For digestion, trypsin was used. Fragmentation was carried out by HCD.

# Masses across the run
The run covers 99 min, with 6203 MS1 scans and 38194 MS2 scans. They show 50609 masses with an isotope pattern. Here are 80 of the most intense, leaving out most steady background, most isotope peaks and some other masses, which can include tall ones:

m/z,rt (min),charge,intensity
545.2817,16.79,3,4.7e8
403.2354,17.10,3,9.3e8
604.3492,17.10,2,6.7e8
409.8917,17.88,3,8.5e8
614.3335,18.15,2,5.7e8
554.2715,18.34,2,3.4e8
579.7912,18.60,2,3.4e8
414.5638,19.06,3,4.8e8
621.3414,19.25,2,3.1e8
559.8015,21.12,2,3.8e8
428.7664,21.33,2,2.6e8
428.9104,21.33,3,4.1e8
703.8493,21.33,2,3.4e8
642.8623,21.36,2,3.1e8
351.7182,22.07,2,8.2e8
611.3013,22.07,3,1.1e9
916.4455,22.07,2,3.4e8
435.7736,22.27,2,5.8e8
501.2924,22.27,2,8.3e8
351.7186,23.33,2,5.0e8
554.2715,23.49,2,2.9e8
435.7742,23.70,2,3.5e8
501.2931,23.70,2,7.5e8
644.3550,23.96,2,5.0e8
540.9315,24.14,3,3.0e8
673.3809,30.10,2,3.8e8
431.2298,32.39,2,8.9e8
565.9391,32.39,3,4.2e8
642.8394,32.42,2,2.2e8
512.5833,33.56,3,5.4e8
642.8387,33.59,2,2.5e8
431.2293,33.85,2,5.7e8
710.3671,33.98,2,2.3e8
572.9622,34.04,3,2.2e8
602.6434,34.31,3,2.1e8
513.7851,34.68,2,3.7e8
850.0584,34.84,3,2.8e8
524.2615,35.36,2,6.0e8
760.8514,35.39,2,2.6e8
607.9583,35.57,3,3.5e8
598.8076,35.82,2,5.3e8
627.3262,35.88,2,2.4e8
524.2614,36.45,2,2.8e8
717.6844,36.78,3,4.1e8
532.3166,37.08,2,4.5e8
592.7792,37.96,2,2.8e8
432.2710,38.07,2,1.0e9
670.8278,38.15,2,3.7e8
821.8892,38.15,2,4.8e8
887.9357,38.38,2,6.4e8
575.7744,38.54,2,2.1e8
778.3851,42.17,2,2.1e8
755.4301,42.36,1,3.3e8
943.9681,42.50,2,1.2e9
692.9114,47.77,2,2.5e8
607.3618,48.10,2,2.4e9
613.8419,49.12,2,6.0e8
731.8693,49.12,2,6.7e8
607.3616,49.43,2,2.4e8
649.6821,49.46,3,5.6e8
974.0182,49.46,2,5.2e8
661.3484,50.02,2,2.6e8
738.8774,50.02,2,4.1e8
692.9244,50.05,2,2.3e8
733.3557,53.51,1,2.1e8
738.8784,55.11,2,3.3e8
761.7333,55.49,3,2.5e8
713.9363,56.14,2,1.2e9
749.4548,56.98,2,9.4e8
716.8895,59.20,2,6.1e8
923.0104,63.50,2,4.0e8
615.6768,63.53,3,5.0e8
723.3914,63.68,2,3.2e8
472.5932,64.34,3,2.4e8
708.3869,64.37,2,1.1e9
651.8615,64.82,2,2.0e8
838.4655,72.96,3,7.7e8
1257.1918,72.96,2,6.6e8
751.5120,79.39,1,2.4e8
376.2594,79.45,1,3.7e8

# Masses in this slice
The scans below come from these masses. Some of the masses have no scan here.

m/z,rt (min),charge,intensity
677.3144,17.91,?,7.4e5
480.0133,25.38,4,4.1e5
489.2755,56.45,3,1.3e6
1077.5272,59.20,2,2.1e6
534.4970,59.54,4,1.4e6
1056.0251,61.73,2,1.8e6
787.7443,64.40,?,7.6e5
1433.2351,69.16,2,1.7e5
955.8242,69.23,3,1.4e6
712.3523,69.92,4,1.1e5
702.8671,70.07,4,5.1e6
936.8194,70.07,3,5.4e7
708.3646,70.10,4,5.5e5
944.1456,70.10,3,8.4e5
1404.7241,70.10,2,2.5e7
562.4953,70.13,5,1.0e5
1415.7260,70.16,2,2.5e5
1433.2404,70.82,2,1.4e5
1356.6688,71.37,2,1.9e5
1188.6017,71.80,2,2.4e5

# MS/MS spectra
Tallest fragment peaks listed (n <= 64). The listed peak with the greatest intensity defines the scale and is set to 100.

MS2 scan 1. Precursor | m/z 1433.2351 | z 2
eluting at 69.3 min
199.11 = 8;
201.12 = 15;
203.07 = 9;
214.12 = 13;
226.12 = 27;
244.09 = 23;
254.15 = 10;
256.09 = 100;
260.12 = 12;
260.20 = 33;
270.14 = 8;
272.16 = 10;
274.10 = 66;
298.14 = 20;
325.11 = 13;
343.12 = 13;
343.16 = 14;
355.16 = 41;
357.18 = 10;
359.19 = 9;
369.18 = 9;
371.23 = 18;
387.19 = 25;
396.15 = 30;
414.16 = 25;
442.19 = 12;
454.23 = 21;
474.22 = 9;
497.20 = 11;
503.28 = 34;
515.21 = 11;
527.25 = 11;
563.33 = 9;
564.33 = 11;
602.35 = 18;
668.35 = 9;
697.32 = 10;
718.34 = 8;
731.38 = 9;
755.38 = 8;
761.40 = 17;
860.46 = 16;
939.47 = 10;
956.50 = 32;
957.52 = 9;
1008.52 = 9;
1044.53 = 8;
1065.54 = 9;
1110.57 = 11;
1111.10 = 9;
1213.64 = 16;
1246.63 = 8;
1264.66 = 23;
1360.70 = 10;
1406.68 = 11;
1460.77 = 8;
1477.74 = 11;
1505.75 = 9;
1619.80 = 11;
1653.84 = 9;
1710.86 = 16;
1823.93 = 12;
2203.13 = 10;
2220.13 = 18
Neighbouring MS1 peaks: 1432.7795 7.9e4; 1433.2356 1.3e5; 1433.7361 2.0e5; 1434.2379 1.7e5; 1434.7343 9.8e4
Proposed peptide: DSAISATPAEVLGH(cam)VFGLSPQEVNELK
Confidence: very likely, 90%
Annotated peaks:
199.11 = 8 (int TP);
201.12 = 15 (int IS);
203.07 = 9 (b2);
214.12 = 13 (int VN);
226.12 = 27 (int PQ);
244.09 = 23 (int NE);
254.15 = 10 (int SAI-H2O);
256.09 = 100 (b3-H2O);
260.12 = 12 (int SAT);
260.20 = 33 (y2);
270.14 = 8 (int ATP);
272.16 = 10 (int SAI);
274.10 = 66 (b3);
298.14 = 20 (int PAE);
325.11 = 13 (?);
343.12 = 13 (?);
343.16 = 14 (int EVN);
355.16 = 41 (int PQE);
357.18 = 10 (int QEV);
359.19 = 9 (a4);
369.18 = 9 (b4-H2O);
371.23 = 18 (y3-H2O);
387.19 = 25 (b4);
396.15 = 30 (?);
414.16 = 25 (?);
442.19 = 12 (int SPQE);
454.23 = 21 (?);
474.22 = 9 (b5);
497.20 = 11 (?);
503.28 = 34 (y4);
515.21 = 11 (?);
527.25 = 11 (b6-H2O);
563.33 = 9 (?);
564.33 = 11 (?);
602.35 = 18 (y5);
668.35 = 9 (?);
697.32 = 10 (?);
718.34 = 8 (?);
731.38 = 9 (y6);
755.38 = 8 (?);
761.40 = 17 (?);
860.46 = 16 (?);
939.47 = 10 (y8-NH3);
956.50 = 32 (y8);
957.52 = 9 (?);
1008.52 = 9 (?);
1044.53 = 8 (?);
1065.54 = 9 (?);
1110.57 = 11 (y20²⁺);
1111.10 = 9 (?);
1213.64 = 16 (y11);
1246.63 = 8 (?);
1264.66 = 23 (?);
1360.70 = 10 (y12);
1406.68 = 11 (b14);
1460.77 = 8 (?);
1477.74 = 11 (?);
1505.75 = 9 (b15);
1619.80 = 11 (?);
1653.84 = 9 (y14);
1710.86 = 16 (y15);
1823.93 = 12 (y16);
2203.13 = 10 (y20-NH3);
2220.13 = 18 (y20)

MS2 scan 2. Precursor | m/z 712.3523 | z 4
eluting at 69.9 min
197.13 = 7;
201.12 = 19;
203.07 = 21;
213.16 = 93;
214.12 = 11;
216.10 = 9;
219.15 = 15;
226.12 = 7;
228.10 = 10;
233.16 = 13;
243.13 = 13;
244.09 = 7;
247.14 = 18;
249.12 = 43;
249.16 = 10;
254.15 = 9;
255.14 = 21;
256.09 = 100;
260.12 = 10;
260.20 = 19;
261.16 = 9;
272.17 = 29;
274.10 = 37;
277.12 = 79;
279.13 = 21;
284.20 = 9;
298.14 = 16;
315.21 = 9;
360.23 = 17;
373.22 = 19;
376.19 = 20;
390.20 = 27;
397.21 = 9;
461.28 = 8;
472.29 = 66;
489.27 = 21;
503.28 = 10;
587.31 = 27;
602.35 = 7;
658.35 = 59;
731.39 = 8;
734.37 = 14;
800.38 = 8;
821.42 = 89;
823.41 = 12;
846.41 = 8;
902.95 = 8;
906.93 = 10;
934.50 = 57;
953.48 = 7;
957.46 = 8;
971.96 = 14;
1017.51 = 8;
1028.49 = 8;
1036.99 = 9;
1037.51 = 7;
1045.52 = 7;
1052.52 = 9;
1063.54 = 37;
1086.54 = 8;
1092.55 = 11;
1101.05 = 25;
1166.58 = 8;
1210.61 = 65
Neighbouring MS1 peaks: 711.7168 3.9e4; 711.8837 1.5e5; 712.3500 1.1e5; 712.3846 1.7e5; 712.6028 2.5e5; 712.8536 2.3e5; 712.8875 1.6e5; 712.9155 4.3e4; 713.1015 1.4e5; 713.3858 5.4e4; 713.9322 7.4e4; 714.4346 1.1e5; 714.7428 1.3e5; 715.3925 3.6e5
Proposed peptide: DSAISATPAEVLGHVFGLSPQEVNELK plus a calcium ion in place of two protons (+37.947 Da), site not determined
Confidence: toss-up, 40%
Could also be: none of these [toss-up, 60%]
Annotated peaks:
197.13 = 7 (?);
201.12 = 19 (?);
203.07 = 21 (b2);
213.16 = 93 (?);
214.12 = 11 (?);
216.10 = 9 (?);
219.15 = 15 (?);
226.12 = 7 (?);
228.10 = 10 (?);
233.16 = 13 (?);
243.13 = 13 (?);
244.09 = 7 (?);
247.14 = 18 (?);
249.12 = 43 (?);
249.16 = 10 (?);
254.15 = 9 (?);
255.14 = 21 (?);
256.09 = 100 (b3-H2O);
260.12 = 10 (?);
260.20 = 19 (y2);
261.16 = 9 (?);
272.17 = 29 (?);
274.10 = 37 (b3);
277.12 = 79 (?);
279.13 = 21 (?);
284.20 = 9 (?);
298.14 = 16 (?);
315.21 = 9 (?);
360.23 = 17 (?);
373.22 = 19 (?);
376.19 = 20 (?);
390.20 = 27 (?);
397.21 = 9 (?);
461.28 = 8 (?);
472.29 = 66 (?);
489.27 = 21 (?);
503.28 = 10 (y4);
587.31 = 27 (?);
602.35 = 7 (y5);
658.35 = 59 (?);
731.39 = 8 (?);
734.37 = 14 (y20³⁺);
800.38 = 8 (?);
821.42 = 89 (?);
823.41 = 12 (?);
846.41 = 8 (y15²⁺);
902.95 = 8 (y16²⁺);
906.93 = 10 (?);
934.50 = 57 (?);
953.48 = 7 (?);
957.46 = 8 (?);
971.96 = 14 (?);
1017.51 = 8 (?);
1028.49 = 8 (?);
1036.99 = 9 (?);
1037.51 = 7 (?);
1045.52 = 7 (?);
1052.52 = 9 (y19²⁺);
1063.54 = 37 (?);
1086.54 = 8 (?);
1092.55 = 11 (y20-NH3²⁺);
1101.05 = 25 (y20²⁺);
1166.58 = 8 (?);
1210.61 = 65 (?)

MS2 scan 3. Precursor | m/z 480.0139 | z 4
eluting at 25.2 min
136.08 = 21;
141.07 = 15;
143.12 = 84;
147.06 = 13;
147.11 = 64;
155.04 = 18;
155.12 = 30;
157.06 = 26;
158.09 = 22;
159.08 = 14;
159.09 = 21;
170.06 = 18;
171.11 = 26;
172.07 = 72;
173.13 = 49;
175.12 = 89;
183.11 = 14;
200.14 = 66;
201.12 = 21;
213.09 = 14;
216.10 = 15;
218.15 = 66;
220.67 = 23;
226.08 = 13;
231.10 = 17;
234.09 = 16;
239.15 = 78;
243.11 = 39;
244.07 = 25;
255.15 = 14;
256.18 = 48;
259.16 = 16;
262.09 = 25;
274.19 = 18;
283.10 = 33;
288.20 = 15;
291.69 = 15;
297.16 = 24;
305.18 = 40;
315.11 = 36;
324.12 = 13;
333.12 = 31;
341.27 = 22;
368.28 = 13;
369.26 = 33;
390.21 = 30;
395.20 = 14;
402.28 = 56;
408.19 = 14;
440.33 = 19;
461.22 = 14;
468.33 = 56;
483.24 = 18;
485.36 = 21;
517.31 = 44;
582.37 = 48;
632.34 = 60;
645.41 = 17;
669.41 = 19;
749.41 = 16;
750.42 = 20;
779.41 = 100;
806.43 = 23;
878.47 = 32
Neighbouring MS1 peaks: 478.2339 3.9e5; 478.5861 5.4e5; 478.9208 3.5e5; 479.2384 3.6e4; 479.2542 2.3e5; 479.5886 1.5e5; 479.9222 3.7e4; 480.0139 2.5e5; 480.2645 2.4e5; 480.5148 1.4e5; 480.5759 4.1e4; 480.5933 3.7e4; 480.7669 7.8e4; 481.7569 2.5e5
Proposed peptide: VRIVNSQGNAVFDDKVR
Confidence: near certain, 99%
Annotated peaks:
136.08 = 21 (?);
141.07 = 15 (?);
143.12 = 84 (?);
147.06 = 13 (?);
147.11 = 64 (?);
155.04 = 18 (?);
155.12 = 30 (?);
157.06 = 26 (?);
158.09 = 22 (y1-NH3);
159.08 = 14 (?);
159.09 = 21 (?);
170.06 = 18 (?);
171.11 = 26 (?);
172.07 = 72 (?);
173.13 = 49 (?);
175.12 = 89 (y1);
183.11 = 14 (?);
200.14 = 66 (?);
201.12 = 21 (?);
213.09 = 14 (?);
216.10 = 15 (?);
218.15 = 66 (?);
220.67 = 23 (?);
226.08 = 13 (?);
231.10 = 17 (?);
234.09 = 16 (?);
239.15 = 78 (b2-NH3);
243.11 = 39 (int GNA);
244.07 = 25 (?);
255.15 = 14 (?);
256.18 = 48 (b2);
259.16 = 16 (y4²⁺);
262.09 = 25 (?);
274.19 = 18 (y2);
283.10 = 33 (?);
288.20 = 15 (?);
291.69 = 15 (b5²⁺);
297.16 = 24 (?);
305.18 = 40 (?);
315.11 = 36 (?);
324.12 = 13 (?);
333.12 = 31 (?);
341.27 = 22 (a3);
368.28 = 13 (?);
369.26 = 33 (b3);
390.21 = 30 (y6²⁺);
395.20 = 14 (?);
402.28 = 56 (y3);
408.19 = 14 (?);
440.33 = 19 (a4);
461.22 = 14 (?);
468.33 = 56 (b4);
483.24 = 18 (?);
485.36 = 21 (?);
517.31 = 44 (y4);
582.37 = 48 (b5);
632.34 = 60 (y5);
645.41 = 17 (?);
669.41 = 19 (b6);
749.41 = 16 (?);
750.42 = 20 (?);
779.41 = 100 (y6);
806.43 = 23 (?);
878.47 = 32 (y7)

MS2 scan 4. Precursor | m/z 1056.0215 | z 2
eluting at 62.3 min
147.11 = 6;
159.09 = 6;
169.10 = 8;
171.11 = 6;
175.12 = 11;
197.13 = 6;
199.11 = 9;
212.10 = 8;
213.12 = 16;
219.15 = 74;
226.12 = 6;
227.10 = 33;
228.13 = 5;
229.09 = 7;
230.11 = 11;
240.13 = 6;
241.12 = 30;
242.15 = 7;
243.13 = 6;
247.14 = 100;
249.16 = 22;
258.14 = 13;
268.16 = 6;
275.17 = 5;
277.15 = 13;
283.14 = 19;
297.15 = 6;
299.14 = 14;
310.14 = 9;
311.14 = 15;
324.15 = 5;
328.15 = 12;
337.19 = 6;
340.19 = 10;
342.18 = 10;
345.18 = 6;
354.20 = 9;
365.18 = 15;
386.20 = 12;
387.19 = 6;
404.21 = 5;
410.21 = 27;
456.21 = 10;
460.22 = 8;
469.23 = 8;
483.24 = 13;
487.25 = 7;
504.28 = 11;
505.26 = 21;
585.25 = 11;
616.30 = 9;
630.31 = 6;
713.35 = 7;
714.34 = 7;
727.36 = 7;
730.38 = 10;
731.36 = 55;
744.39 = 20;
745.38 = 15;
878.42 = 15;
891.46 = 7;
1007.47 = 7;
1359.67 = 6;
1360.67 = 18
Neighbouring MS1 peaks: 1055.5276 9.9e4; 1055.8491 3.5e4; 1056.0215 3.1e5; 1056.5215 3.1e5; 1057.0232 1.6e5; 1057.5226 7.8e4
Proposed peptide: VFYLGGNPE(me)IEFPETQEK
Confidence: likely, 80%
Could also be: none of these [long shot, 20%]
Annotated peaks:
147.11 = 6 (y1);
159.09 = 6 (?);
169.10 = 8 (?);
171.11 = 6 (int LG);
175.12 = 11 (?);
197.13 = 6 (?);
199.11 = 9 (int PE-CO);
212.10 = 8 (int NP);
213.12 = 16 (int PE(me)-CO);
219.15 = 74 (a2);
226.12 = 6 (?);
227.10 = 33 (int PE);
228.13 = 5 (int LGG);
229.09 = 7 (int GGN);
230.11 = 11 (int TQ);
240.13 = 6 (?);
241.12 = 30 (int PE(me));
242.15 = 7 (?);
243.13 = 6 (int IE);
247.14 = 100 (b2);
249.16 = 22 (int YL-CO);
258.14 = 13 (y2-H2O);
268.16 = 6 (?);
275.17 = 5 (?);
277.15 = 13 (int YL);
283.14 = 19 (int FY-CO);
297.15 = 6 (?);
299.14 = 14 (?);
310.14 = 9 (int PET-H2O);
311.14 = 15 (int FY);
324.15 = 5 (?);
328.15 = 12 (int PET);
337.19 = 6 (?);
340.19 = 10 (?);
342.18 = 10 (int LGGN);
345.18 = 6 (?);
354.20 = 9 (int PE(me)I);
365.18 = 15 (?);
386.20 = 12 (y3-H2O);
387.19 = 6 (y3-NH3);
404.21 = 5 (y3);
410.21 = 27 (b3);
456.21 = 10 (int PETQ);
460.22 = 8 (?);
469.23 = 8 (?);
483.24 = 13 (int PE(me)IE);
487.25 = 7 (y4-H2O);
504.28 = 11 (?);
505.26 = 21 (y4);
585.25 = 11 (int PETQE);
616.30 = 9 (y5-H2O);
630.31 = 6 (int PE(me)IEF);
713.35 = 7 (y6-H2O);
714.34 = 7 (y6-NH3);
727.36 = 7 (int PE(me)IEFP);
730.38 = 10 (?);
731.36 = 55 (y6);
744.39 = 20 (?);
745.38 = 15 (?);
878.42 = 15 (y7);
891.46 = 7 (?);
1007.47 = 7 (y8);
1359.67 = 6 (?);
1360.67 = 18 (y11)

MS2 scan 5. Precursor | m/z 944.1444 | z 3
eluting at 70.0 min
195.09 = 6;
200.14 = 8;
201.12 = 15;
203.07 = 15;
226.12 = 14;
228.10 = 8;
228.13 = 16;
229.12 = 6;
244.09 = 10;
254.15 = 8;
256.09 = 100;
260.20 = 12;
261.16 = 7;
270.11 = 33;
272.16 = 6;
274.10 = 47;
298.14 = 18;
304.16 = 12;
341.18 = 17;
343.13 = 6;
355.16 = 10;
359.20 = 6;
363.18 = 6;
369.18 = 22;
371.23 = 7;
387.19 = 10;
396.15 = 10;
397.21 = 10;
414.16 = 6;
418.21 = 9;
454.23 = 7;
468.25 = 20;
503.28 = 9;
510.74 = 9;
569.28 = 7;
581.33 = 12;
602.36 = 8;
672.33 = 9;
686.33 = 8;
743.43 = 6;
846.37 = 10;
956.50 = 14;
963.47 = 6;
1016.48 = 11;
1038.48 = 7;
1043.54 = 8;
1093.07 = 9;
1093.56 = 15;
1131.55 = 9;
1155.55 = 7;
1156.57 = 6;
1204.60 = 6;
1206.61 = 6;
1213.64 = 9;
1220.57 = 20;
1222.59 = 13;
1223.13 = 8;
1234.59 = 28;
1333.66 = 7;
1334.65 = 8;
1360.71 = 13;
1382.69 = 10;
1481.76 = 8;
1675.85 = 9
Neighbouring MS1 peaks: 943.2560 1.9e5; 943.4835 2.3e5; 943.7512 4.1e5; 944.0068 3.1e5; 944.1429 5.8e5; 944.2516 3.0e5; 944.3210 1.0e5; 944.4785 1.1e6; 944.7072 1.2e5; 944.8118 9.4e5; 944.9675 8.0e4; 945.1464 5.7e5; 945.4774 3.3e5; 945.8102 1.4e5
Compared with scan 1, the neutral mass is about 35.04 Da lighter. The peaks in common include scan 1's b3, b4, y2, y4, y5, y8, y11 and y12. Shifted by that mass, divided by the ion's charge: scan 1's y20²⁺ to 1093.07.
Proposed peptide: DSAISATPAEVLGHVFGLSPQEVNELK, carrying a sodium ion in place of a proton (+21.982 Da) at an undetermined site
Confidence: very likely, 90%
Annotated peaks:
195.09 = 6 (int GH);
200.14 = 8 (?);
201.12 = 15 (int IS);
203.07 = 15 (b2);
226.12 = 14 (int PQ);
228.10 = 8 (?);
228.13 = 16 (?);
229.12 = 6 (int EV);
244.09 = 10 (int NE);
254.15 = 8 (int SAI-H2O);
256.09 = 100 (b3-H2O);
260.20 = 12 (y2);
261.16 = 7 (?);
270.11 = 33 (?);
272.16 = 6 (int SAI);
274.10 = 47 (b3);
298.14 = 18 (?);
304.16 = 12 (?);
341.18 = 17 (int ATPA);
343.13 = 6 (?);
355.16 = 10 (int PQE);
359.20 = 6 (a4);
363.18 = 6 (?);
369.18 = 22 (b4-H2O);
371.23 = 7 (y3-H2O);
387.19 = 10 (b4);
396.15 = 10 (?);
397.21 = 10 (?);
414.16 = 6 (?);
418.21 = 9 (?);
454.23 = 7 (int PQEV);
468.25 = 20 (?);
503.28 = 9 (y4);
510.74 = 9 (?);
569.28 = 7 (?);
581.33 = 12 (?);
602.36 = 8 (y5);
672.33 = 9 (?);
686.33 = 8 (b14²⁺);
743.43 = 6 (?);
846.37 = 10 (?);
956.50 = 14 (y8);
963.47 = 6 (?);
1016.48 = 11 (?);
1038.48 = 7 (?);
1043.54 = 8 (y9);
1093.07 = 9 (y20²⁺);
1093.56 = 15 (y20²⁺ iso1);
1131.55 = 9 (?);
1155.55 = 7 (?);
1156.57 = 6 (?);
1204.60 = 6 (?);
1206.61 = 6 (a13);
1213.64 = 9 (y11);
1220.57 = 20 (?);
1222.59 = 13 (?);
1223.13 = 8 (?);
1234.59 = 28 (b13);
1333.66 = 7 (b26-H2O²⁺);
1334.65 = 8 (?);
1360.71 = 13 (y12);
1382.69 = 10 (?);
1481.76 = 8 (?);
1675.85 = 9 (?)

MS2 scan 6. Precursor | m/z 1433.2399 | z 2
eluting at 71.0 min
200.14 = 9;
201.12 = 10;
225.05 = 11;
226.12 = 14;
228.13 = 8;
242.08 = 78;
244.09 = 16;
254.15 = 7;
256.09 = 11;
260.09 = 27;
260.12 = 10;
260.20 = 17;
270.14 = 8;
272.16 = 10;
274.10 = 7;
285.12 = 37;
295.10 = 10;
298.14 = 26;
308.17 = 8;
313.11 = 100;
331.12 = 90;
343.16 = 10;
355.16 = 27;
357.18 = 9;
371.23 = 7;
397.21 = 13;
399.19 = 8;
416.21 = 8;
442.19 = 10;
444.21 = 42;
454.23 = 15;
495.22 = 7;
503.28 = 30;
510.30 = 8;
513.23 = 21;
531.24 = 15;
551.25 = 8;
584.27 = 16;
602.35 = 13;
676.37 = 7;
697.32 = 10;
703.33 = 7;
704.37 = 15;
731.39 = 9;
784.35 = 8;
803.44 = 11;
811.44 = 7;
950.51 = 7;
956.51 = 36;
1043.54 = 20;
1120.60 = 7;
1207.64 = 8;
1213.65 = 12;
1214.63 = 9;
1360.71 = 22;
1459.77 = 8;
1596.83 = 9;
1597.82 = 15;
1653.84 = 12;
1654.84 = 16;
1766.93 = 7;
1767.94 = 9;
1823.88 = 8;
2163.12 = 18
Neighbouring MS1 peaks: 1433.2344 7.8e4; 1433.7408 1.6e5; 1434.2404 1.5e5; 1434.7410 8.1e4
The same precursor as scan 1, but 2 min later. A modification may sit on another residue here, which would move the fragments between the two sites. Recurring here: scan 1's y2, y4, y5, y6, y8, y11 and y12.
Proposed peptide: (cam)-DSAISATPAEVLGHVFGLSPQEVNELK
Confidence: likely, 75%
Could also be: none of these [long shot, 25%]
Annotated peaks:
200.14 = 9 (?);
201.12 = 10 (int IS);
225.05 = 11 (?);
226.12 = 14 (int PQ);
228.13 = 8 (?);
242.08 = 78 (b2-H2O);
244.09 = 16 (int NE);
254.15 = 7 (int SAI-H2O);
256.09 = 11 (?);
260.09 = 27 (b2);
260.12 = 10 (int SAT);
260.20 = 17 (y2);
270.14 = 8 (int ATP);
272.16 = 10 (int SAI);
274.10 = 7 (?);
285.12 = 37 (?);
295.10 = 10 (?);
298.14 = 26 (int PAE);
308.17 = 8 (int LGH);
313.11 = 100 (b3-H2O);
331.12 = 90 (b3);
343.16 = 10 (int EVN);
355.16 = 27 (int PQE);
357.18 = 9 (int QEV);
371.23 = 7 (y3-H2O);
397.21 = 13 (int PAEV);
399.19 = 8 (int TPAE);
416.21 = 8 (a4);
442.19 = 10 (int SPQE);
444.21 = 42 (b4);
454.23 = 15 (int PQEV);
495.22 = 7 (?);
503.28 = 30 (y4);
510.30 = 8 (?);
513.23 = 21 (b5-H2O);
531.24 = 15 (b5);
551.25 = 8 (?);
584.27 = 16 (b6-H2O);
602.35 = 13 (y5);
676.37 = 7 (?);
697.32 = 10 (int PQEVNE);
703.33 = 7 (b7);
704.37 = 15 (?);
731.39 = 9 (y6);
784.35 = 8 (?);
803.44 = 11 (?);
811.44 = 7 (?);
950.51 = 7 (?);
956.51 = 36 (y8);
1043.54 = 20 (y9);
1120.60 = 7 (?);
1207.64 = 8 (?);
1213.65 = 12 (y11);
1214.63 = 9 (?);
1360.71 = 22 (y12);
1459.77 = 8 (y13);
1596.83 = 9 (y14);
1597.82 = 15 (y14 iso1);
1653.84 = 12 (y15);
1654.84 = 16 (y15 iso1);
1766.93 = 7 (y16);
1767.94 = 9 (y16 iso1);
1823.88 = 8 (?);
2163.12 = 18 (y20)

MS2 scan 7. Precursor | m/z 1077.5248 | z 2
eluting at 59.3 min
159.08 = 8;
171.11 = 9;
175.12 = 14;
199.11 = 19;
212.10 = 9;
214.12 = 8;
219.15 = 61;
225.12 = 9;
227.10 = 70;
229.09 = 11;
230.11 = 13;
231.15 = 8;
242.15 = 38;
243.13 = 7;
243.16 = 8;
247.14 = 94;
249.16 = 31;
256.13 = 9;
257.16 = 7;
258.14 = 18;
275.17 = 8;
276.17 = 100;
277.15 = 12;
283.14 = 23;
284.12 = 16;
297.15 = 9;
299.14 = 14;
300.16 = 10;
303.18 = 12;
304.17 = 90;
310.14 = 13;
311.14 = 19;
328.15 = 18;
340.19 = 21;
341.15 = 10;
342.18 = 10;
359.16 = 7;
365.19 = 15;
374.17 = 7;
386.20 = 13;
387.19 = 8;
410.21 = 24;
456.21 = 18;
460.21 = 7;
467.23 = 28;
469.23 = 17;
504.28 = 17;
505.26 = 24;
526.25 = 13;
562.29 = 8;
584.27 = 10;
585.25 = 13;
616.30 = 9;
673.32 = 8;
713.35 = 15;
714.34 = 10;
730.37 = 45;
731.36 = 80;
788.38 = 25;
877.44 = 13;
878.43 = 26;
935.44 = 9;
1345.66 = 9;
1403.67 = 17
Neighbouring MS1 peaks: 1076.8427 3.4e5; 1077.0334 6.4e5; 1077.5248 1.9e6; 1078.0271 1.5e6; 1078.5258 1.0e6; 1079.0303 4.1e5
Proposed peptide: VFYLGGNPEIE(cam)FPETQEK
Confidence: long shot, 15%
Could also be: VFYLGGNPE(cam)IEFPETQEK [long shot, 15%]; none of these [likely, 70%]
Localization is not certain.
Annotated peaks for the leading candidate:
159.08 = 8 (?);
171.11 = 9 (?);
175.12 = 14 (?);
199.11 = 19 (?);
212.10 = 9 (?);
214.12 = 8 (?);
219.15 = 61 (a2);
225.12 = 9 (?);
227.10 = 70 (?);
229.09 = 11 (int GGN);
230.11 = 13 (?);
231.15 = 8 (?);
242.15 = 38 (?);
243.13 = 7 (?);
243.16 = 8 (?);
247.14 = 94 (b2);
249.16 = 31 (?);
256.13 = 9 (?);
257.16 = 7 (?);
258.14 = 18 (y2-H2O);
275.17 = 8 (?);
276.17 = 100 (?);
277.15 = 12 (?);
283.14 = 23 (?);
284.12 = 16 (?);
297.15 = 9 (?);
299.14 = 14 (?);
300.16 = 10 (?);
303.18 = 12 (?);
304.17 = 90 (?);
310.14 = 13 (int PET-H2O);
311.14 = 19 (?);
328.15 = 18 (int PET);
340.19 = 21 (int PEI);
341.15 = 10 (int NPE);
342.18 = 10 (int LGGN);
359.16 = 7 (int ETQ);
365.19 = 15 (?);
374.17 = 7 (int FPE);
386.20 = 13 (y3-H2O);
387.19 = 8 (y3-NH3);
410.21 = 24 (b3);
456.21 = 18 (int PETQ);
460.21 = 7 (?);
467.23 = 28 (?);
469.23 = 17 (?);
504.28 = 17 (?);
505.26 = 24 (y4);
526.25 = 13 (int PEIE(cam));
562.29 = 8 (?);
584.27 = 10 (?);
585.25 = 13 (int PETQE);
616.30 = 9 (y5-H2O);
673.32 = 8 (int PEIE(cam)F);
713.35 = 15 (y6-H2O);
714.34 = 10 (?);
730.37 = 45 (?);
731.36 = 80 (y6);
788.38 = 25 (?);
877.44 = 13 (?);
878.43 = 26 (y7);
935.44 = 9 (?);
1345.66 = 9 (?);
1403.67 = 17 (y11)

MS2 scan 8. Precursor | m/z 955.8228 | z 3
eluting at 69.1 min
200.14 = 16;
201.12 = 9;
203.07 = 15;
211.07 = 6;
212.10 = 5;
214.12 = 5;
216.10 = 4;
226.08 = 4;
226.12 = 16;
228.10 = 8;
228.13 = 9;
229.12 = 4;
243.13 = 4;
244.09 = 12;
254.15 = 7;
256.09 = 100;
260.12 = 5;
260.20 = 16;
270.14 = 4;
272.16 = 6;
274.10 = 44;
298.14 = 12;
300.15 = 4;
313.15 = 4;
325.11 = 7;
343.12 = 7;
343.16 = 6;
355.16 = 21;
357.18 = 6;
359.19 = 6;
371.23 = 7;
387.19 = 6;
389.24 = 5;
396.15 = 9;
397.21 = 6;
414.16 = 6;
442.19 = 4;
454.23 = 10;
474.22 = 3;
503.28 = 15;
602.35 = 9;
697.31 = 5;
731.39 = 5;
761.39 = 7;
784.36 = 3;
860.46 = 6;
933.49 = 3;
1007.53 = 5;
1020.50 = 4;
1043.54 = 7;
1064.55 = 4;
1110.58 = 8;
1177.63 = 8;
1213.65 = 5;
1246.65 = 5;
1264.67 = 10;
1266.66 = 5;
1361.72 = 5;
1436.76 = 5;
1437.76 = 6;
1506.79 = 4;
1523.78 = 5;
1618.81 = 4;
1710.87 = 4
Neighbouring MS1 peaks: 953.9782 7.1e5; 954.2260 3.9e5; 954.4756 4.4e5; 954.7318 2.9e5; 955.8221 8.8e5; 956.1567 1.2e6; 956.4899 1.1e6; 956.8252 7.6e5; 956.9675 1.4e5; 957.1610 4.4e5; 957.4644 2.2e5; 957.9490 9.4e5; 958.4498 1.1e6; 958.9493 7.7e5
Same neutral mass as scan 1, in a different charge state and at about the same time. Recurring here: that scan's b5, y2, y4, y5, y6, y11, y15 and y20²⁺.
Proposed peptide: DSAISATPAEVLGH(cam)VFGLSPQEVNELK
Confidence: likely, 65%
Could also be: none of these [long shot, 35%]
Annotated peaks:
200.14 = 16 (?);
201.12 = 9 (int IS);
203.07 = 15 (b2);
211.07 = 6 (?);
212.10 = 5 (?);
214.12 = 5 (int VN);
216.10 = 4 (int NE-CO);
226.08 = 4 (int NE-H2O);
226.12 = 16 (int PQ);
228.10 = 8 (?);
228.13 = 9 (?);
229.12 = 4 (int EV);
243.13 = 4 (int EL);
244.09 = 12 (int NE);
254.15 = 7 (int SAI-H2O);
256.09 = 100 (b3-H2O);
260.12 = 5 (int SAT);
260.20 = 16 (y2);
270.14 = 4 (int ATP);
272.16 = 6 (int SAI);
274.10 = 44 (b3);
298.14 = 12 (int PAE);
300.15 = 4 (int AEV);
313.15 = 4 (int SPQ);
325.11 = 7 (?);
343.12 = 7 (?);
343.16 = 6 (int EVN);
355.16 = 21 (int PQE);
357.18 = 6 (int QEV);
359.19 = 6 (a4);
371.23 = 7 (y3-H2O);
387.19 = 6 (b4);
389.24 = 5 (y3);
396.15 = 9 (?);
397.21 = 6 (int PAEV);
414.16 = 6 (?);
442.19 = 4 (int SPQE);
454.23 = 10 (?);
474.22 = 3 (b5);
503.28 = 15 (y4);
602.35 = 9 (y5);
697.31 = 5 (int PQEVNE);
731.39 = 5 (y6);
761.39 = 7 (?);
784.36 = 3 (?);
860.46 = 6 (?);
933.49 = 3 (?);
1007.53 = 5 (?);
1020.50 = 4 (?);
1043.54 = 7 (y9);
1064.55 = 4 (?);
1110.58 = 8 (y20²⁺);
1177.63 = 8 (?);
1213.65 = 5 (y11);
1246.65 = 5 (?);
1264.67 = 10 (?);
1266.66 = 5 (?);
1361.72 = 5 (?);
1436.76 = 5 (?);
1437.76 = 6 (?);
1506.79 = 4 (?);
1523.78 = 5 (?);
1618.81 = 4 (?);
1710.87 = 4 (y15)

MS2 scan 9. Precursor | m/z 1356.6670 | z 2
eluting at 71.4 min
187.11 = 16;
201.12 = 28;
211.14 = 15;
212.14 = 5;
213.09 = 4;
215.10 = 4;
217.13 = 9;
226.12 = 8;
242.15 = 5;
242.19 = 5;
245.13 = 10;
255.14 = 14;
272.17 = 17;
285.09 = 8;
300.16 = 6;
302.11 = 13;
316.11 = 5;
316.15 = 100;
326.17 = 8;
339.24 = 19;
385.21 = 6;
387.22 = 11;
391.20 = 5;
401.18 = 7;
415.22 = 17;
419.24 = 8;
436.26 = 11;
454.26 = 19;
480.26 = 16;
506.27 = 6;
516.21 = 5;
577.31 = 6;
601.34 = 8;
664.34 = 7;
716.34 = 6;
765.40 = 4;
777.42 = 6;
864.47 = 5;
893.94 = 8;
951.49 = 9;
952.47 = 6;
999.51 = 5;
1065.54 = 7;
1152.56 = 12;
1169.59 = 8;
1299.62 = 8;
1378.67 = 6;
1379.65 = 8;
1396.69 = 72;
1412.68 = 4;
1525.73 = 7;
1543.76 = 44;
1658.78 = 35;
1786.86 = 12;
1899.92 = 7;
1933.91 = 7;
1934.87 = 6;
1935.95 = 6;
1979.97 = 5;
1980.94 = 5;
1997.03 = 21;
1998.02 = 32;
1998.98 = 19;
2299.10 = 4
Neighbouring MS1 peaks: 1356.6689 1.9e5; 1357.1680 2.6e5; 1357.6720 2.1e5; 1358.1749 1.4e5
Proposed peptide: SLDVWDPLKDFPFSNSSLSASFPR
Confidence: near certain, 99%
Annotated peaks:
187.11 = 16 (int DV-CO);
201.12 = 28 (b2);
211.14 = 15 (int PL);
212.14 = 5 (?);
213.09 = 4 (int DP);
215.10 = 4 (int DV);
217.13 = 9 (int FP-CO);
226.12 = 8 (?);
242.15 = 5 (?);
242.19 = 5 (int LK);
245.13 = 10 (int FP);
255.14 = 14 (y2-NH3);
272.17 = 17 (y2);
285.09 = 8 (?);
300.16 = 6 (?);
302.11 = 13 (int WD);
316.11 = 5 (?);
316.15 = 100 (b3);
326.17 = 8 (int DPL);
339.24 = 19 (int PLK);
385.21 = 6 (?);
387.22 = 11 (a4);
391.20 = 5 (int KDF);
401.18 = 7 (int DVW);
415.22 = 17 (b4);
419.24 = 8 (y3);
436.26 = 11 (?);
454.26 = 19 (int DPLK);
480.26 = 16 (?);
506.27 = 6 (y4);
516.21 = 5 (int DVWD);
577.31 = 6 (y5);
601.34 = 8 (int PLKDF);
664.34 = 7 (y6);
716.34 = 6 (b6);
765.40 = 4 (?);
777.42 = 6 (y7);
864.47 = 5 (y8);
893.94 = 8 (y16²⁺);
951.49 = 9 (y9);
952.47 = 6 (?);
999.51 = 5 (?);
1065.54 = 7 (y10);
1152.56 = 12 (y11);
1169.59 = 8 (b10);
1299.62 = 8 (y12);
1378.67 = 6 (y13-H2O);
1379.65 = 8 (y13-NH3);
1396.69 = 72 (y13);
1412.68 = 4 (?);
1525.73 = 7 (y14-H2O);
1543.76 = 44 (y14);
1658.78 = 35 (y15);
1786.86 = 12 (y16);
1899.92 = 7 (?);
1933.91 = 7 (?);
1934.87 = 6 (?);
1935.95 = 6 (?);
1979.97 = 5 (y18-NH3);
1980.94 = 5 (?);
1997.03 = 21 (y18);
1998.02 = 32 (y18 iso1);
1998.98 = 19 (?);
2299.10 = 4 (?)

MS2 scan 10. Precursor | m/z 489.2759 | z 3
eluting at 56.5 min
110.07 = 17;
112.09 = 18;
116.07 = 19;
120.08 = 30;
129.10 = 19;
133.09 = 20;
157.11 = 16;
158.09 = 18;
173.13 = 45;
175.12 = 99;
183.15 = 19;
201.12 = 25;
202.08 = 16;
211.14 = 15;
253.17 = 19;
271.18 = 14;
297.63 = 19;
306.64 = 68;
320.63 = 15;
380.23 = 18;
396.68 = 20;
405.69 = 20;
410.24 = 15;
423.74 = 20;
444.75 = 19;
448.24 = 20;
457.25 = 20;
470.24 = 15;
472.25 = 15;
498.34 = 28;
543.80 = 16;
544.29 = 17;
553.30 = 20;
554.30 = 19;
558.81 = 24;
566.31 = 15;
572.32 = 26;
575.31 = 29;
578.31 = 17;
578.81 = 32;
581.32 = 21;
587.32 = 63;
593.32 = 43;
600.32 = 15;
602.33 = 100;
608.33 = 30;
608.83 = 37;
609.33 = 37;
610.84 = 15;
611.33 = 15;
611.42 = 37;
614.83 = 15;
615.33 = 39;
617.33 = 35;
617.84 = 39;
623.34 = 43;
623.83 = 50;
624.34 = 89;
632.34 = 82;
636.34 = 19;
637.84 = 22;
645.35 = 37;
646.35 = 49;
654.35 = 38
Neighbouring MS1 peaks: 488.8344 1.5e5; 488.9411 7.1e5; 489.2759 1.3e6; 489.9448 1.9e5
Proposed peptide: KIGPNEAKPGDAIR
Confidence: toss-up, 55%
Could also be: IHKNVELGEISAR [long shot, 10%]; none of these [long shot, 35%]
The evidence is split between these peptides.
Annotated peaks for the leading candidate:
110.07 = 17 (?);
112.09 = 18 (imm. R-NH3);
116.07 = 19 (?);
120.08 = 30 (?);
129.10 = 19 (?);
133.09 = 20 (?);
157.11 = 16 (y1-H2O);
158.09 = 18 (y1-NH3);
173.13 = 45 (?);
175.12 = 99 (y1);
183.15 = 19 (?);
201.12 = 25 (?);
202.08 = 16 (?);
211.14 = 15 (?);
253.17 = 19 (?);
271.18 = 14 (y2-NH3);
297.63 = 19 (?);
306.64 = 68 (?);
320.63 = 15 (?);
380.23 = 18 (?);
396.68 = 20 (?);
405.69 = 20 (?);
410.24 = 15 (?);
423.74 = 20 (?);
444.75 = 19 (?);
448.24 = 20 (?);
457.25 = 20 (y4-NH3);
470.24 = 15 (y9-NH3²⁺);
472.25 = 15 (?);
498.34 = 28 (?);
543.80 = 16 (?);
544.29 = 17 (?);
553.30 = 20 (?);
554.30 = 19 (b11²⁺);
558.81 = 24 (?);
566.31 = 15 (?);
572.32 = 26 (?);
575.31 = 29 (y11-H2O²⁺);
578.31 = 17 (?);
578.81 = 32 (?);
581.32 = 21 (?);
587.32 = 63 (?);
593.32 = 43 (?);
600.32 = 15 (?);
602.33 = 100 (?);
608.33 = 30 (?);
608.83 = 37 (?);
609.33 = 37 (?);
610.84 = 15 (?);
611.33 = 15 (?);
611.42 = 37 (?);
614.83 = 15 (?);
615.33 = 39 (?);
617.33 = 35 (?);
617.84 = 39 (?);
623.34 = 43 (?);
623.83 = 50 (?);
624.34 = 89 (?);
632.34 = 82 (?);
636.34 = 19 (?);
637.84 = 22 (b13-NH3²⁺);
645.35 = 37 (?);
646.35 = 49 (b13²⁺);
654.35 = 38 (?)

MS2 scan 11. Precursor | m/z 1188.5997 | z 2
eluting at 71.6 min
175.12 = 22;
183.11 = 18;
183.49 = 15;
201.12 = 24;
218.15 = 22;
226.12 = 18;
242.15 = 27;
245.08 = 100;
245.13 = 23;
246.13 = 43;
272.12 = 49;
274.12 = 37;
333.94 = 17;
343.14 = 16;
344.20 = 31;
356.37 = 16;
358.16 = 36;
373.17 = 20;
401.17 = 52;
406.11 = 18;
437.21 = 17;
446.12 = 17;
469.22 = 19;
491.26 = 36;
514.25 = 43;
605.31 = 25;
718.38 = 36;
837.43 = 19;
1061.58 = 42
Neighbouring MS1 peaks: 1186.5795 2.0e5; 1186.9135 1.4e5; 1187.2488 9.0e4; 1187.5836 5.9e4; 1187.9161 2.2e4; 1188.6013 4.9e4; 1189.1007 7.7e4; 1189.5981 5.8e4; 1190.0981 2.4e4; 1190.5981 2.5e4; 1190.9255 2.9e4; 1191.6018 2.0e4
Proposed peptide: GVDEIIC(cam)ISVNDPFVLNSWAK
Confidence: very likely, 90%
Annotated peaks:
175.12 = 22 (?);
183.11 = 18 (?);
183.49 = 15 (?);
201.12 = 24 (y2-NH3);
218.15 = 22 (y2);
226.12 = 18 (?);
242.15 = 27 (?);
245.08 = 100 (?);
245.13 = 23 (?);
246.13 = 43 (?);
272.12 = 49 (b3);
274.12 = 37 (?);
333.94 = 17 (?);
343.14 = 16 (?);
344.20 = 31 (int PFV);
356.37 = 16 (?);
358.16 = 36 (int DEI);
373.17 = 20 (a4);
401.17 = 52 (b4);
406.11 = 18 (?);
437.21 = 17 (?);
446.12 = 17 (?);
469.22 = 19 (?);
491.26 = 36 (y4);
514.25 = 43 (b5);
605.31 = 25 (y5);
718.38 = 36 (y6);
837.43 = 19 (?);
1061.58 = 42 (y9)

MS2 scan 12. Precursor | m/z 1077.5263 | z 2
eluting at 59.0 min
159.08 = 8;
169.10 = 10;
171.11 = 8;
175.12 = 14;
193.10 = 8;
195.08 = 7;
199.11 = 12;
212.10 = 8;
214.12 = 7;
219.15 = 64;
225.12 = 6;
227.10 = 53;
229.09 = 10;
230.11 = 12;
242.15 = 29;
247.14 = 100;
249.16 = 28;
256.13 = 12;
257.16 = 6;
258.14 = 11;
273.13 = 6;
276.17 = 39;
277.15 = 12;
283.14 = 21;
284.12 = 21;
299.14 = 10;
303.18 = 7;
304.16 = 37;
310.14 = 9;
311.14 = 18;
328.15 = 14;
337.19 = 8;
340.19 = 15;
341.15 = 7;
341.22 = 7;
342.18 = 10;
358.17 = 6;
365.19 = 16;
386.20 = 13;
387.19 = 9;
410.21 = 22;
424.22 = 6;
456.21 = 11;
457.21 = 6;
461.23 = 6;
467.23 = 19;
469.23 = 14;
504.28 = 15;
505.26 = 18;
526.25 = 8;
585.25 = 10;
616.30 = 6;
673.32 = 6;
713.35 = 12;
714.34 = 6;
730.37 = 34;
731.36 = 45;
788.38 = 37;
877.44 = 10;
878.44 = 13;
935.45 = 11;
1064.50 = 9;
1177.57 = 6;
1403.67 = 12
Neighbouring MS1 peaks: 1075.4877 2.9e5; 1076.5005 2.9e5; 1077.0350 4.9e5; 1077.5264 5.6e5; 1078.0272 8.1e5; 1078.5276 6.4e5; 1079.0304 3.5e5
Proposed peptide: VFYLGGNPEIE(cam)FPETQEK
Confidence: long shot, 30%
Could also be: VFYLGGNPEIEFPE(cam)TQEK [long shot, 10%]; none of these [toss-up, 60%]
Localization is not certain.
Annotated peaks for the leading candidate:
159.08 = 8 (?);
169.10 = 10 (?);
171.11 = 8 (?);
175.12 = 14 (?);
193.10 = 8 (?);
195.08 = 7 (?);
199.11 = 12 (?);
212.10 = 8 (?);
214.12 = 7 (?);
219.15 = 64 (a2);
225.12 = 6 (?);
227.10 = 53 (?);
229.09 = 10 (int GGN);
230.11 = 12 (?);
242.15 = 29 (?);
247.14 = 100 (b2);
249.16 = 28 (?);
256.13 = 12 (?);
257.16 = 6 (?);
258.14 = 11 (y2-H2O);
273.13 = 6 (?);
276.17 = 39 (?);
277.15 = 12 (?);
283.14 = 21 (?);
284.12 = 21 (?);
299.14 = 10 (?);
303.18 = 7 (?);
304.16 = 37 (?);
310.14 = 9 (int PET-H2O);
311.14 = 18 (?);
328.15 = 14 (int PET);
337.19 = 8 (?);
340.19 = 15 (int PEI);
341.15 = 7 (int NPE);
341.22 = 7 (?);
342.18 = 10 (int LGGN);
358.17 = 6 (?);
365.19 = 16 (?);
386.20 = 13 (y3-H2O);
387.19 = 9 (y3-NH3);
410.21 = 22 (b3);
424.22 = 6 (int FYL);
456.21 = 11 (int PETQ);
457.21 = 6 (?);
461.23 = 6 (?);
467.23 = 19 (?);
469.23 = 14 (?);
504.28 = 15 (?);
505.26 = 18 (y4);
526.25 = 8 (int PEIE(cam));
585.25 = 10 (int PETQE);
616.30 = 6 (y5-H2O);
673.32 = 6 (int PEIE(cam)F);
713.35 = 12 (y6-H2O);
714.34 = 6 (?);
730.37 = 34 (?);
731.36 = 45 (y6);
788.38 = 37 (?);
877.44 = 10 (?);
878.44 = 13 (y7);
935.45 = 11 (?);
1064.50 = 9 (y8);
1177.57 = 6 (y9);
1403.67 = 12 (y11)

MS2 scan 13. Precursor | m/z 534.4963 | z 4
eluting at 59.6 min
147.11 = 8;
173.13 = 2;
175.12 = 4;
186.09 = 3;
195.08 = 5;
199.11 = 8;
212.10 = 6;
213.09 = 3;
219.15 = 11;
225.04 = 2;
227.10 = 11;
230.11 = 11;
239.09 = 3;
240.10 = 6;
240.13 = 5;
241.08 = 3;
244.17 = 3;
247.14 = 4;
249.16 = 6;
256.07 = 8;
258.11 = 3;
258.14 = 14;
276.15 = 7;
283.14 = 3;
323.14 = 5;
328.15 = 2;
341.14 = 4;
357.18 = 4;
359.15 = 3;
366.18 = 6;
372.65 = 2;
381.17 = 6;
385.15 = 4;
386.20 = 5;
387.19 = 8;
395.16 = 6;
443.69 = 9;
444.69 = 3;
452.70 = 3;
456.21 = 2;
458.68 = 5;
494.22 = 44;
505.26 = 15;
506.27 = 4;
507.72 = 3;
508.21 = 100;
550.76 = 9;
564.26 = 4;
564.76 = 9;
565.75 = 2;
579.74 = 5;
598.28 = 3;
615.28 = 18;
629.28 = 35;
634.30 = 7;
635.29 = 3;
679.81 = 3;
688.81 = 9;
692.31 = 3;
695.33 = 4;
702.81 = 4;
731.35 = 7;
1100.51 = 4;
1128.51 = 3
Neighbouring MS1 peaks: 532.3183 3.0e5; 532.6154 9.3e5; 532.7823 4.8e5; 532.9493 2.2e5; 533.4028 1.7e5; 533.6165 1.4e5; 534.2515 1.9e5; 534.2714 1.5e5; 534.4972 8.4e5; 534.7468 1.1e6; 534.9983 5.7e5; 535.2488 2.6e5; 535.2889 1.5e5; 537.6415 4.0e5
Proposed peptide: VFYLGGNPEIEFPETQEK with a calcium ion in place of two protons (+37.947 Da); the site is not settled
Confidence: toss-up, 40%
Could also be: none of these [toss-up, 60%]
Annotated peaks:
147.11 = 8 (y1);
173.13 = 2 (?);
175.12 = 4 (?);
186.09 = 3 (?);
195.08 = 5 (?);
199.11 = 8 (?);
212.10 = 6 (?);
213.09 = 3 (?);
219.15 = 11 (a2);
225.04 = 2 (?);
227.10 = 11 (?);
230.11 = 11 (?);
239.09 = 3 (?);
240.10 = 6 (?);
240.13 = 5 (?);
241.08 = 3 (?);
244.17 = 3 (?);
247.14 = 4 (b2);
249.16 = 6 (?);
256.07 = 8 (?);
258.11 = 3 (?);
258.14 = 14 (y2-H2O);
276.15 = 7 (y2);
283.14 = 3 (?);
323.14 = 5 (?);
328.15 = 2 (?);
341.14 = 4 (?);
357.18 = 4 (y6-H2O²⁺);
359.15 = 3 (?);
366.18 = 6 (y6²⁺);
372.65 = 2 (?);
381.17 = 6 (?);
385.15 = 4 (?);
386.20 = 5 (y3-H2O);
387.19 = 8 (y3-NH3);
395.16 = 6 (?);
443.69 = 9 (?);
444.69 = 3 (?);
452.70 = 3 (?);
456.21 = 2 (?);
458.68 = 5 (?);
494.22 = 44 (?);
505.26 = 15 (y4);
506.27 = 4 (?);
507.72 = 3 (?);
508.21 = 100 (?);
550.76 = 9 (?);
564.26 = 4 (?);
564.76 = 9 (?);
565.75 = 2 (?);
579.74 = 5 (?);
598.28 = 3 (?);
615.28 = 18 (?);
629.28 = 35 (?);
634.30 = 7 (y5);
635.29 = 3 (?);
679.81 = 3 (?);
688.81 = 9 (?);
692.31 = 3 (?);
695.33 = 4 (?);
702.81 = 4 (?);
731.35 = 7 (y6);
1100.51 = 4 (a10);
1128.51 = 3 (b10)

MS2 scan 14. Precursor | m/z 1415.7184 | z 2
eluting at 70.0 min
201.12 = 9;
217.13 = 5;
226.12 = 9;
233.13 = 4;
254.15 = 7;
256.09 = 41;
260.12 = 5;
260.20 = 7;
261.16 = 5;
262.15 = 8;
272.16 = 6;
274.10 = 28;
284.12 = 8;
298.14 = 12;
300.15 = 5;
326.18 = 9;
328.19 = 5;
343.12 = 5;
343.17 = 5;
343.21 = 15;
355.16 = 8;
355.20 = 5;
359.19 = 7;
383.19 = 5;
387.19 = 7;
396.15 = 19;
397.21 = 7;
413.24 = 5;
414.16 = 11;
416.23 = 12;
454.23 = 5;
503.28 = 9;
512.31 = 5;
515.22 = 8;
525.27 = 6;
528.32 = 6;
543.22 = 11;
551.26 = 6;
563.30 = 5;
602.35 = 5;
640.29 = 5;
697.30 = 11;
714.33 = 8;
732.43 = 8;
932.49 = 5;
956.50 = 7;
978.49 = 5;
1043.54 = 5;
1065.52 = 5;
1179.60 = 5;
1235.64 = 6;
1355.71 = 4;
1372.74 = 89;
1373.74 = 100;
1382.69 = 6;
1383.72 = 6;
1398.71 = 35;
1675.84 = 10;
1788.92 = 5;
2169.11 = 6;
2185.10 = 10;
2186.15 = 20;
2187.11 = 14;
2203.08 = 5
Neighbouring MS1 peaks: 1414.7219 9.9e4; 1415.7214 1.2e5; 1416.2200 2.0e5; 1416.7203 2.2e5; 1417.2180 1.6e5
Proposed peptide: DSAISATPAEVLGHVFGLSPQEVNELK + a sodium ion in place of a proton (+21.982 Da) (site open)
Confidence: toss-up, 40%
Could also be: none of these [toss-up, 60%]
Annotated peaks:
201.12 = 9 (?);
217.13 = 5 (?);
226.12 = 9 (?);
233.13 = 4 (?);
254.15 = 7 (?);
256.09 = 41 (b3-H2O);
260.12 = 5 (?);
260.20 = 7 (y2);
261.16 = 5 (?);
262.15 = 8 (?);
272.16 = 6 (?);
274.10 = 28 (b3);
284.12 = 8 (?);
298.14 = 12 (?);
300.15 = 5 (?);
326.18 = 9 (?);
328.19 = 5 (?);
343.12 = 5 (?);
343.17 = 5 (?);
343.21 = 15 (?);
355.16 = 8 (?);
355.20 = 5 (?);
359.19 = 7 (a4);
383.19 = 5 (?);
387.19 = 7 (b4);
396.15 = 19 (?);
397.21 = 7 (?);
413.24 = 5 (?);
414.16 = 11 (?);
416.23 = 12 (?);
454.23 = 5 (?);
503.28 = 9 (y4);
512.31 = 5 (?);
515.22 = 8 (?);
525.27 = 6 (?);
528.32 = 6 (?);
543.22 = 11 (?);
551.26 = 6 (?);
563.30 = 5 (?);
602.35 = 5 (y5);
640.29 = 5 (?);
697.30 = 11 (?);
714.33 = 8 (?);
732.43 = 8 (?);
932.49 = 5 (?);
956.50 = 7 (?);
978.49 = 5 (y8);
1043.54 = 5 (?);
1065.52 = 5 (y9);
1179.60 = 5 (?);
1235.64 = 6 (y11);
1355.71 = 4 (?);
1372.74 = 89 (?);
1373.74 = 100 (?);
1382.69 = 6 (y12);
1383.72 = 6 (?);
1398.71 = 35 (?);
1675.84 = 10 (y15);
1788.92 = 5 (y16);
2169.11 = 6 (?);
2185.10 = 10 (?);
2186.15 = 20 (?);
2187.11 = 14 (?);
2203.08 = 5 (?)

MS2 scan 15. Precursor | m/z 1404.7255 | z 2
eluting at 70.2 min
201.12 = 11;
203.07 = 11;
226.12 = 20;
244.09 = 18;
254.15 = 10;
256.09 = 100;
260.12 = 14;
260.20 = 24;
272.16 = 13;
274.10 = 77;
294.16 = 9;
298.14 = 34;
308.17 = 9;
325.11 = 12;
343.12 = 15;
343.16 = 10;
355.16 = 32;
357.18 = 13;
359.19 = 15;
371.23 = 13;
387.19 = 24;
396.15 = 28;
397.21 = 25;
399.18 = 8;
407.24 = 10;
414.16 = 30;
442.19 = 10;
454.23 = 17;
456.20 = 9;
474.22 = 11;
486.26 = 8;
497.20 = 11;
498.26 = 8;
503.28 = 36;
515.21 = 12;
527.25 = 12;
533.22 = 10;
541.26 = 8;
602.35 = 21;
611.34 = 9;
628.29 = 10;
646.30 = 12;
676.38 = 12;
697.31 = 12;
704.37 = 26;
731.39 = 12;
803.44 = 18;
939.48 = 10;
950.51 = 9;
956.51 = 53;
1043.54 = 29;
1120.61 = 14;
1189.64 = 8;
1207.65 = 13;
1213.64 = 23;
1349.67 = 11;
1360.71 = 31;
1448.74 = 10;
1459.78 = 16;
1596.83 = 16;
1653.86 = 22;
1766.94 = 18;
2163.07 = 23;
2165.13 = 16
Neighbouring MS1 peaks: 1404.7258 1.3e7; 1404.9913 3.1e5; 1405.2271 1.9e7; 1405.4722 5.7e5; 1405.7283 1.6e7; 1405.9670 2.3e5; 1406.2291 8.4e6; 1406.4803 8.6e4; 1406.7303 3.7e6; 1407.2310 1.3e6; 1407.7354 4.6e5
Relative to scan 1, the neutral mass is about 57.02 Da lighter. The peaks in common include that scan's b5, y2, y4, y5, y6, y8, y11 and y12. Shifted by that mass: that scan's b14 to 1349.67, b15 to 1448.74, y14 to 1596.83, y15 to 1653.86, y16 to 1766.94.
Proposed peptide: DSAISATPAEVLGHVFGLSPQEVNELK
Confidence: near certain, 99%
Annotated peaks:
201.12 = 11 (int IS);
203.07 = 11 (b2);
226.12 = 20 (int PQ);
244.09 = 18 (int NE);
254.15 = 10 (int SAI-H2O);
256.09 = 100 (b3-H2O);
260.12 = 14 (int SAT);
260.20 = 24 (y2);
272.16 = 13 (int SAI);
274.10 = 77 (b3);
294.16 = 9 (int GHV);
298.14 = 34 (int PAE);
308.17 = 9 (int LGH);
325.11 = 12 (?);
343.12 = 15 (?);
343.16 = 10 (int EVN);
355.16 = 32 (int PQE);
357.18 = 13 (int QEV);
359.19 = 15 (a4);
371.23 = 13 (y3-H2O);
387.19 = 24 (b4);
396.15 = 28 (?);
397.21 = 25 (int PAEV);
399.18 = 8 (int TPAE);
407.24 = 10 (int VLGH);
414.16 = 30 (?);
442.19 = 10 (int SPQE);
454.23 = 17 (int PQEV);
456.20 = 9 (b5-H2O);
474.22 = 11 (b5);
486.26 = 8 (y4-NH3);
497.20 = 11 (?);
498.26 = 8 (?);
503.28 = 36 (y4);
515.21 = 12 (?);
527.25 = 12 (b6-H2O);
533.22 = 10 (?);
541.26 = 8 (?);
602.35 = 21 (y5);
611.34 = 9 (?);
628.29 = 10 (b7-H2O);
646.30 = 12 (b7);
676.38 = 12 (?);
697.31 = 12 (int PQEVNE);
704.37 = 26 (?);
731.39 = 12 (y6);
803.44 = 18 (?);
939.48 = 10 (y8-NH3);
950.51 = 9 (?);
956.51 = 53 (y8);
1043.54 = 29 (y9);
1120.61 = 14 (?);
1189.64 = 8 (?);
1207.65 = 13 (?);
1213.64 = 23 (y11);
1349.67 = 11 (b14);
1360.71 = 31 (y12);
1448.74 = 10 (b15);
1459.78 = 16 (y13);
1596.83 = 16 (y14);
1653.86 = 22 (y15);
1766.94 = 18 (y16);
2163.07 = 23 (?);
2165.13 = 16 (?)

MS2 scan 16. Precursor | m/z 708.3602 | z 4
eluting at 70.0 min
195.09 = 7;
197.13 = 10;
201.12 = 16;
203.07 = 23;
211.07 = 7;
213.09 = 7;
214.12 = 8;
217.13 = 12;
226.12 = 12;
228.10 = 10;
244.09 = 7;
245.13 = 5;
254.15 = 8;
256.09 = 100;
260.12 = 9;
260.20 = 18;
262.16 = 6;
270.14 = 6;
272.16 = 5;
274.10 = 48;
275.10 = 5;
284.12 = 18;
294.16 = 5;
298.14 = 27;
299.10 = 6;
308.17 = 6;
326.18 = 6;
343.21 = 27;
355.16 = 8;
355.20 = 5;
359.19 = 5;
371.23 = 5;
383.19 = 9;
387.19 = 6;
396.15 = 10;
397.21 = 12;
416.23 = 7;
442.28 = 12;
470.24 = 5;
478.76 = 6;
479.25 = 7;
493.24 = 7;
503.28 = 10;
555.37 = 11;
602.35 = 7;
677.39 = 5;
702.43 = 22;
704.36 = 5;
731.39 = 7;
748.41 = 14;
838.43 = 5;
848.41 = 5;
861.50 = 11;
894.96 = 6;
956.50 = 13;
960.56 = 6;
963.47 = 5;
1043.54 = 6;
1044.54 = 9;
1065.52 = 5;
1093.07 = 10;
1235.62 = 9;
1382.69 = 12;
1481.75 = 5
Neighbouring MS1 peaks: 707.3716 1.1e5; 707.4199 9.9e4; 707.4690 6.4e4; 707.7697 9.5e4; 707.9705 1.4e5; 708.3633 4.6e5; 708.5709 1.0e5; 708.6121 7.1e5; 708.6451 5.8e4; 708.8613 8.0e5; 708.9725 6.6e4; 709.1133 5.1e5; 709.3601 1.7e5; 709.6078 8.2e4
Proposed peptide: unknown

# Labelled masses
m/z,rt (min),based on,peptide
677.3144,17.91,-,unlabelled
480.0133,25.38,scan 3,VRIVNSQGNAVFDDKVR
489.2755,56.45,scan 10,KIGPNEAKPGDAIR (uncertain)
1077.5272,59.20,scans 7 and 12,VFYLGGNPEIE(cam)FPETQEK (only a guess)
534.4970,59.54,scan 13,"VFYLGGNPEIEFPETQEK and a calcium ion in place of two protons (+37.947 Da), position not fixed by the fragments (only a guess)"
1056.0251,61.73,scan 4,VFYLGGNPE(me)IEFPETQEK (uncertain)
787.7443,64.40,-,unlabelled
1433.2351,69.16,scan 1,DSAISATPAEVLGH(cam)VFGLSPQEVNELK
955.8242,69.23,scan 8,DSAISATPAEVLGH(cam)VFGLSPQEVNELK (uncertain)
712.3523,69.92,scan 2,"DSAISATPAEVLGHVFGLSPQEVNELK plus a calcium ion in place of two protons (+37.947 Da), site not determined (only a guess)"
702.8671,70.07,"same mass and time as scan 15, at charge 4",DSAISATPAEVLGHVFGLSPQEVNELK
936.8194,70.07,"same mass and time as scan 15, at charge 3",DSAISATPAEVLGHVFGLSPQEVNELK
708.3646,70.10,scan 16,unlabelled
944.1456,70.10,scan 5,"DSAISATPAEVLGHVFGLSPQEVNELK, carrying a sodium ion in place of a proton (+21.982 Da) at an undetermined site"
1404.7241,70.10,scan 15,DSAISATPAEVLGHVFGLSPQEVNELK
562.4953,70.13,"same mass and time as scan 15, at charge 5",DSAISATPAEVLGHVFGLSPQEVNELK
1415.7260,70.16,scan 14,DSAISATPAEVLGHVFGLSPQEVNELK + a sodium ion in place of a proton (+21.982 Da) (site open) (only a guess)
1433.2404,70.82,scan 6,(cam)-DSAISATPAEVLGHVFGLSPQEVNELK (uncertain)
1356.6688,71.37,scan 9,SLDVWDPLKDFPFSNSSLSASFPR
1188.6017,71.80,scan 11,GVDEIIC(cam)ISVNDPFVLNSWAK